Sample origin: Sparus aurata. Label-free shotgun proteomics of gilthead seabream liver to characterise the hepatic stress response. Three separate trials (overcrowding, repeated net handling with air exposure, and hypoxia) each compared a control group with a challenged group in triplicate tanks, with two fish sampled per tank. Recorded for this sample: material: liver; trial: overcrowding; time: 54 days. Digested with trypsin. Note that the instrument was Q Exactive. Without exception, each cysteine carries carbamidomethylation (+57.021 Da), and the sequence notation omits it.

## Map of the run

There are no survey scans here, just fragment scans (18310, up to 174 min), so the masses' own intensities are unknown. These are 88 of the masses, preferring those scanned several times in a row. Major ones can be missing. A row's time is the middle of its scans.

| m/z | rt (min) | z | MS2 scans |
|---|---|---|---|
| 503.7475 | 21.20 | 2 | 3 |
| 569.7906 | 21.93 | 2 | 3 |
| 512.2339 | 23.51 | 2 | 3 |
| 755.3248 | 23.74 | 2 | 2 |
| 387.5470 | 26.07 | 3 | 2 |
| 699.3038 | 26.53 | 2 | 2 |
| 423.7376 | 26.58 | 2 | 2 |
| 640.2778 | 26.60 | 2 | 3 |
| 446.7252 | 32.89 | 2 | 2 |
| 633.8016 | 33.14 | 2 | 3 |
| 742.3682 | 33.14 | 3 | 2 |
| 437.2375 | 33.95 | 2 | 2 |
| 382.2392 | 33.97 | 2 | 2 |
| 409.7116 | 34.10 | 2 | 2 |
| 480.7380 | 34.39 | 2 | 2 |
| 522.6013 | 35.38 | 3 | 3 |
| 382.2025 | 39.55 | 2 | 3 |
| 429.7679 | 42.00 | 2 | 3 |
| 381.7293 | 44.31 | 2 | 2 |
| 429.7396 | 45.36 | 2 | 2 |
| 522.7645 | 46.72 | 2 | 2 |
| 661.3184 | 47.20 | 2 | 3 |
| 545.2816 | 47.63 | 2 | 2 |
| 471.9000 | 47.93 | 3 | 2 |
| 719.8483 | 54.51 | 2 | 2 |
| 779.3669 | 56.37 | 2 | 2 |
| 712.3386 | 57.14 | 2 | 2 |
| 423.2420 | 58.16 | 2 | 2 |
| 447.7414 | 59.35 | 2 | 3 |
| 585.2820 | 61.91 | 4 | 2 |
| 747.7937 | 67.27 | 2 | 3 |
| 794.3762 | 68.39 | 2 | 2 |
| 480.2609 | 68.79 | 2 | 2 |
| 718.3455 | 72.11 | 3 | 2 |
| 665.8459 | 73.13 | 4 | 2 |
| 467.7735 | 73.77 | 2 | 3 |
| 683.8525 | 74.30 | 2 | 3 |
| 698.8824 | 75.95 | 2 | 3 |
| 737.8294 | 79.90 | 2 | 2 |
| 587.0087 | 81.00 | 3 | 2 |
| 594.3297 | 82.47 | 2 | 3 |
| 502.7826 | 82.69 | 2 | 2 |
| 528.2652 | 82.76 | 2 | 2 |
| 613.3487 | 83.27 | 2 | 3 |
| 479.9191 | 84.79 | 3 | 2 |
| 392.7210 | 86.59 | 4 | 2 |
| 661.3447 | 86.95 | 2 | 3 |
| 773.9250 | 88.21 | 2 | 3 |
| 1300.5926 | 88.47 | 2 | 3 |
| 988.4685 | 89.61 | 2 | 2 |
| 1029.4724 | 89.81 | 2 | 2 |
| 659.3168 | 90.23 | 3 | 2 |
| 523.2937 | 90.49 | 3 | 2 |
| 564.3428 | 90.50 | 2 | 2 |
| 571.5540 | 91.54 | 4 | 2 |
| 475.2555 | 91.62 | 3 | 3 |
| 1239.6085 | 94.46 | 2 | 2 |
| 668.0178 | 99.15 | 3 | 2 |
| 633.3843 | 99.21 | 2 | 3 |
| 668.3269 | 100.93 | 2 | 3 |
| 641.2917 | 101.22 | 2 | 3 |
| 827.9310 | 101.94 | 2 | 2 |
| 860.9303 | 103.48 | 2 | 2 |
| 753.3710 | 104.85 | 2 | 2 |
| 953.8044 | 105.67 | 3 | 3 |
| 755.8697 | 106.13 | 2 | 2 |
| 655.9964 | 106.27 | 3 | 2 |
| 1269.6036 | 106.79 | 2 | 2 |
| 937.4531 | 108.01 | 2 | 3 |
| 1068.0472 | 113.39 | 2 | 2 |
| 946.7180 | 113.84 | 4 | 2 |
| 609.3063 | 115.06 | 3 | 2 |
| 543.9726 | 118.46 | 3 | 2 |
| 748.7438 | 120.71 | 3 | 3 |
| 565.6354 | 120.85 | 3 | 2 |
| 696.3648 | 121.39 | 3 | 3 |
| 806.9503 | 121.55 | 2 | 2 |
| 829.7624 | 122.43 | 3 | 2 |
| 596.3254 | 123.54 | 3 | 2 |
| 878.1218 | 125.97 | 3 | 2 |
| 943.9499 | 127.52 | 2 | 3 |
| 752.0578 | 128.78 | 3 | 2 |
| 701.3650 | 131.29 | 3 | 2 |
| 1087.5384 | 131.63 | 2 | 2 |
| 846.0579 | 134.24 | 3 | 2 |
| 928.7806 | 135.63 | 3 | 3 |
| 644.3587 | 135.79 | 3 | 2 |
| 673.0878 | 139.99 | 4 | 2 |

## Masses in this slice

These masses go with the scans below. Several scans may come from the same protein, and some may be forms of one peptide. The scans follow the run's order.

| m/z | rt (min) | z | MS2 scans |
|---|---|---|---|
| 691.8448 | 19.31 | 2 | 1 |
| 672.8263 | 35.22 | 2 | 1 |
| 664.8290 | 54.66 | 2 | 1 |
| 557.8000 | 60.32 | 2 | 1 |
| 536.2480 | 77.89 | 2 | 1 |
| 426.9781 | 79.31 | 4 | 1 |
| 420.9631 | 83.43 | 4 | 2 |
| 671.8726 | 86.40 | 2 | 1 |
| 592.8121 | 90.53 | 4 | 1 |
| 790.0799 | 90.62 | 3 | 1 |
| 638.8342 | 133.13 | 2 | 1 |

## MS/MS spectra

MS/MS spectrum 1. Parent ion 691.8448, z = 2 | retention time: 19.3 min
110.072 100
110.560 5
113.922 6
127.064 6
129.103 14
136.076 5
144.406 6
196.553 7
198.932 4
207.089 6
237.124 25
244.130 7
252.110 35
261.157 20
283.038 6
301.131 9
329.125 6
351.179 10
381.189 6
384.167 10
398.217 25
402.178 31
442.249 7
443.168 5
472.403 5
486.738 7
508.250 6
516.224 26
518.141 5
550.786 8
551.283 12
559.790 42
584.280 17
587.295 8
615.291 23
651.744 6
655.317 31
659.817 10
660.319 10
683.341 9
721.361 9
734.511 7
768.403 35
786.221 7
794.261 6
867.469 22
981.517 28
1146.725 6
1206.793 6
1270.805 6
Explained peaks: 110.072 immonium H | 129.103 y1-H2O | 136.076 immonium Y | 237.124 a2 | 244.130 y2-NH3 | 252.110 HN internal | 261.157 y2 | 301.131 YH internal | 351.179 HNV internal | 381.189 y3-NH3 | 384.167 b3-H2O | 398.217 y3 | 402.178 b3 | 516.224 b4 | 550.786 y10-H2O 2+ | 551.283 y10-NH3 2+ | 559.790 y10 2+ | 584.280 y5 | 587.295 a5 | 615.291 b5 | 655.317 y6 | 683.341 precursor-NH3 2+ | 768.403 y7 | 867.469 y8 | 981.517 y9
Potential peptides: {"TYHNVIAGEHNK": "confident"}
Protein: chymotrypsin (Q4QY74)

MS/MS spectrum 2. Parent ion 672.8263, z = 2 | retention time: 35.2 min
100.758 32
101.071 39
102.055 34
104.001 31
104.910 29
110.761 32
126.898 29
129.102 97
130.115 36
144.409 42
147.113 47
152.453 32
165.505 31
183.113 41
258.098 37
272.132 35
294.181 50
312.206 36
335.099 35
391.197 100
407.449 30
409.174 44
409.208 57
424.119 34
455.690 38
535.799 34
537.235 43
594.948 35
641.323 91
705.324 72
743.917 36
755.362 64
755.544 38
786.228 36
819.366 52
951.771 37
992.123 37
Explained peaks: 101.071 immonium Q | 102.055 a1 | 129.102 y1-H2O | 147.113 y1 | 409.174 y3 | 409.208 b4-H2O | 537.235 y4 | 641.323 y6-CH4SO | 705.324 y6 | 755.362 y7-CH4SO | 819.366 y7
Potential peptides: {"EPISVNPAQM(+15.99)DK": "fairly confident"}
Protein: Carbonic anhydrase (cahz, A0A671VMP8)

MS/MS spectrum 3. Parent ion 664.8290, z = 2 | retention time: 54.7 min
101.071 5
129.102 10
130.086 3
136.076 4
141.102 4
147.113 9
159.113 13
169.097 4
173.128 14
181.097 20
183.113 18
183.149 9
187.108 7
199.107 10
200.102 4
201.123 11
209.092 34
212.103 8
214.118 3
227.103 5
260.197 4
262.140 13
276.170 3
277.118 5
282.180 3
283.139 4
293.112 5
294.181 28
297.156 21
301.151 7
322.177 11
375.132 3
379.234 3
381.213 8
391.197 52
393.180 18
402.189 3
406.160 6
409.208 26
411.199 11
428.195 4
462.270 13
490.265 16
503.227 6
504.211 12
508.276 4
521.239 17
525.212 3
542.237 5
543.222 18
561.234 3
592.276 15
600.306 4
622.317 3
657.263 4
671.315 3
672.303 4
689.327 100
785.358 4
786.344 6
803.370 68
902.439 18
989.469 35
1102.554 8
Against scan 2, this peptide measures about 15.99 Da lighter. The peaks in common include scan 2's y1. Moved by the same mass: scan 2's y3 to 393.180, y4 to 521.239, y6 to 689.327, y7 to 803.370.
Explained peaks: 101.071 immonium Q | 129.102 y1-H2O | 130.086 y1-NH3 | 141.102 PA-CO internal | 147.113 y1 | 159.113 SV-CO internal | 169.097 PA internal | 173.128 IS-CO internal | 183.113 IS-H2O internal | 187.108 SV internal | 199.107 a2 | 200.102 AQ internal | 201.123 IS internal | 209.092 b2-H2O | 212.103 NP internal | 214.118 VN internal | 227.103 b2 | 262.140 y2 | 283.139 NPA internal | 297.156 PAQ internal | 301.151 SVN internal | 322.177 b3-H2O | 375.132 QMD internal | 393.180 y3 | 402.189 y7 2+ | 409.208 b4-H2O | 411.199 NPAQ internal | 428.195 PAQM internal | 503.227 y4-H2O | 504.211 y4-NH3 | 508.276 b5-H2O | 521.239 y4 | 543.222 PAQMD internal | 592.276 y5 | 600.306 y11 2+ | 622.317 b6-H2O | 671.315 y6-H2O | 672.303 y6-NH3 | 689.327 y6 | 785.358 y7-H2O | 786.344 y7-NH3 | 803.370 y7 | 902.439 y8 | 989.469 y9 | 1102.554 y10
Potential peptides: {"EPISVNPAQMDK": "confident"}
Protein: Carbonic anhydrase (cahz, A0A671VMP8)

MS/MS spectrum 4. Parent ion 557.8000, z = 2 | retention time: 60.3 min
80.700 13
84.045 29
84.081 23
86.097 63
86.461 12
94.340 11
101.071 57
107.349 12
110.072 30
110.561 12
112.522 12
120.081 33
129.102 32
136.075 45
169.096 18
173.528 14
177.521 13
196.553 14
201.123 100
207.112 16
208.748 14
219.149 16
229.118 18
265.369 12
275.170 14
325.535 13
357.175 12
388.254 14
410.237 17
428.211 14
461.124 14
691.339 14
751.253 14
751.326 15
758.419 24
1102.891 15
Explained peaks: 84.045 immonium Q-NH3 | 84.081 immonium K-NH3 | 86.097 immonium L/I | 101.071 immonium Q | 129.102 y1-H2O | 201.123 a2 | 229.118 b2 | 275.170 y2 | 357.175 b3 | 388.254 y3 | 410.237 PAIQ internal | 428.211 b4 | 758.419 y7
Potential peptides: {"DLQAMPAIQK": "confident"}
Protein: All-trans-retinol 13,14-reductase (RETSAT, A0A671VYE8)

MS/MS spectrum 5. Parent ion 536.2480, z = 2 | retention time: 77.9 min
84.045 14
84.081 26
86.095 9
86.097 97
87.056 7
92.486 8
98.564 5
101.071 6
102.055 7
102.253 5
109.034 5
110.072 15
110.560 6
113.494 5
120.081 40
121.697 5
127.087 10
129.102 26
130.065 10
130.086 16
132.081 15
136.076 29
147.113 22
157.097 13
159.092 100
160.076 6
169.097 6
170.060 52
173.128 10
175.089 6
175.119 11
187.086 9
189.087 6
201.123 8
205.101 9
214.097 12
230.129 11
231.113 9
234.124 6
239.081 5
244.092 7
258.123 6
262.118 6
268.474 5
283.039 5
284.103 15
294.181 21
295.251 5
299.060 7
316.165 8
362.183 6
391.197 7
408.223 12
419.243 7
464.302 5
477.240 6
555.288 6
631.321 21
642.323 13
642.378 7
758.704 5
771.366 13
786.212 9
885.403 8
Explained peaks: 84.045 immonium E-H2O | 84.081 immonium K-NH3 | 87.056 immonium N | 102.055 immonium E | 120.081 immonium F | 129.102 y1-H2O | 130.086 y1-NH3 | 147.113 y1 | 159.092 immonium W | 284.103 b2-NH3 | 294.181 y2 | 391.197 y3-NH3 | 408.223 y3 | 555.288 y4 | 642.323 y5 | 771.366 y6 | 885.403 y7
Potential peptides: {"WNESFNFK": "confident"}
Protein: Protein kinase C (PRKCA, A0A671UE76)

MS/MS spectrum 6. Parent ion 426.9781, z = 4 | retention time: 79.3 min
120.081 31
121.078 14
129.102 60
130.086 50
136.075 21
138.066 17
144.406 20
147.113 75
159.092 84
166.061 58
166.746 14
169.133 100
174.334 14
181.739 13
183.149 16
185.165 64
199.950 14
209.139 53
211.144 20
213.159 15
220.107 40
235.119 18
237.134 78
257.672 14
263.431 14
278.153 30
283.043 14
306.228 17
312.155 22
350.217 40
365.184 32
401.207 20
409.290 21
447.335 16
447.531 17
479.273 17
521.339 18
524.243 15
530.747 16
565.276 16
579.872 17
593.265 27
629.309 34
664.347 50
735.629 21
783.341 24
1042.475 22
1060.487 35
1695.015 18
Explained peaks: 129.102 y1-H2O | 130.086 y1-NH3 | 147.113 y1 | 159.092 immonium W | 185.165 a2 | 213.159 b2 | 278.153 y2 | 312.155 PVD internal | 350.217 LVH internal | 365.184 y3 | 401.207 y6 2+ | 530.747 y9 2+ | 593.265 PVDGSH internal | 664.347 y5 | 1042.475 y9-H2O | 1060.487 y9
Potential peptides: {"VLVHPVDGSHWLSMK": "confident"}
Protein: UDP-glucuronosyltransferase (UGT1A1, A0A671XNX3)

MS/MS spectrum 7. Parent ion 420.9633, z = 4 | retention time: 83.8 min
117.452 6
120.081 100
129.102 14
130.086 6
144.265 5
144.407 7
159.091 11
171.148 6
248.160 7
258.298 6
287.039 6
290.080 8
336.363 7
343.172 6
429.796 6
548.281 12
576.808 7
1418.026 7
Explained peaks: 120.081 immonium F | 129.102 y1-H2O | 130.086 y1-NH3 | 159.091 immonium W | 248.160 y2 | 290.080 CE internal | 343.172 y5 2+ | 548.281 y4
Potential peptides: {"FPCELHLVHWNTK": "fairly confident"}
Protein: Carbonic anhydrase (cahz, A0A671VMP8)

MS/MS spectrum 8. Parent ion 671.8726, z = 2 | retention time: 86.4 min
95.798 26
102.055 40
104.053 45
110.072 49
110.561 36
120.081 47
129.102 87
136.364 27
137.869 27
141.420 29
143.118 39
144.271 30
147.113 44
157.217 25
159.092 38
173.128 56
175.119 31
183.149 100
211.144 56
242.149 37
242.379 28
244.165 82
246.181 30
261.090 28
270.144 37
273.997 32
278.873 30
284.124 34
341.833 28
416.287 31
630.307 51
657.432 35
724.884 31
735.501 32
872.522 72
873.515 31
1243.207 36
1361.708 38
Explained peaks: 102.055 immonium E | 104.053 immonium M | 129.102 y1-H2O | 147.113 y1 | 246.181 y2 | 261.090 b2 | 416.287 y4 | 657.432 y6 | 872.522 y8
Potential peptides: {"MEPLTNLQVAVK": "fairly confident"}
Protein: AP complex subunit beta (AP1B1, A0A671V489)

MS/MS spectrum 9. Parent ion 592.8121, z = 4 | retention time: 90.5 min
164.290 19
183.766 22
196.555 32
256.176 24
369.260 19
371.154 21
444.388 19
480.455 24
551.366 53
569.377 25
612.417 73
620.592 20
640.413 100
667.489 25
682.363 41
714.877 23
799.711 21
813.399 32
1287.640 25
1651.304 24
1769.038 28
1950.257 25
Explained peaks: 256.176 b2 | 369.260 b3 | 371.154 PSAD internal | 551.366 b5-H2O | 569.377 b5 | 612.417 a6 | 640.413 b6 | 682.363 y6 | 813.399 y7 | 1287.640 y11
Potential peptides: {"RVIISAPSADAPMFVMGVNHQK": "fairly confident"}
Protein: Glyceraldehyde-3-phosphate dehydrogenase (GAPDH, A0A671WIK2)

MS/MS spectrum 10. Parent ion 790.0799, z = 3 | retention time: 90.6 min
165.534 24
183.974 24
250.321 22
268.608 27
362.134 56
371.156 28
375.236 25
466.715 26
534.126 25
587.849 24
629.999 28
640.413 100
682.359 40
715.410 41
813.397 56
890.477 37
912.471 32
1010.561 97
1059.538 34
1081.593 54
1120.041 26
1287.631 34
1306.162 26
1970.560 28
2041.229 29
Same neutral mass as scan 9, at another charge and at about the same time. Recurring here: that scan's b6, y6, y7 and y11.
Explained peaks: 371.156 PSAD internal | 640.413 b6 | 682.359 y6 | 813.397 y7 | 912.471 y8 | 1010.561 b10 | 1059.538 y9 | 1081.593 b11 | 1287.631 y11
Potential peptides: {"RVIISAPSADAPMFVMGVNHQK": "fairly confident"}
Protein: Glyceraldehyde-3-phosphate dehydrogenase (GAPDH, A0A671WIK2)

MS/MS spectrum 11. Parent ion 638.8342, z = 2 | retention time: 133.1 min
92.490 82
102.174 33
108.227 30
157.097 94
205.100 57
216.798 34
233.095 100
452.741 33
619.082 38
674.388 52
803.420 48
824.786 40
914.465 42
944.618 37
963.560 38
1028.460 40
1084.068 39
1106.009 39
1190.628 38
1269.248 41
Explained peaks: 205.100 a2 | 233.095 b2 | 674.388 y5 | 803.420 y6 | 914.465 y7-NH3
Potential peptides: {"TMLQELDWLK": "fairly confident"}
Protein: protein O-GlcNAcase (ogal, A0A671TJV9)

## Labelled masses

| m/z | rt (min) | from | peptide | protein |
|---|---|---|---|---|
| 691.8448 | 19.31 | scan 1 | TYHNVIAGEHNK | chymotrypsin (Q4QY74) |
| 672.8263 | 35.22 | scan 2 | EPISVNPAQM(+15.99)DK | cahz |
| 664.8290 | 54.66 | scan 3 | EPISVNPAQMDK | cahz |
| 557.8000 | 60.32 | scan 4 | DLQAMPAIQK | RETSAT |
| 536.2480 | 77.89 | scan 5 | WNESFNFK | PRKCA |
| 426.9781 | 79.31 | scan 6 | VLVHPVDGSHWLSMK | UGT1A1 |
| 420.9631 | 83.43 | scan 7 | FPCELHLVHWNTK | cahz |
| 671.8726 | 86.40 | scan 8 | MEPLTNLQVAVK | AP1B1 |
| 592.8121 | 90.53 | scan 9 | RVIISAPSADAPMFVMGVNHQK | GAPDH |
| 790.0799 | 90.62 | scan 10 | RVIISAPSADAPMFVMGVNHQK | GAPDH |
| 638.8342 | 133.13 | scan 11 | TMLQELDWLK | ogal |

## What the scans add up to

- Scans 2, 3 and 7: 2 peptides of Carbonic anhydrase (cahz, A0A671VMP8). These scans cover residues 114-126 and 213-224 of its 273 residues.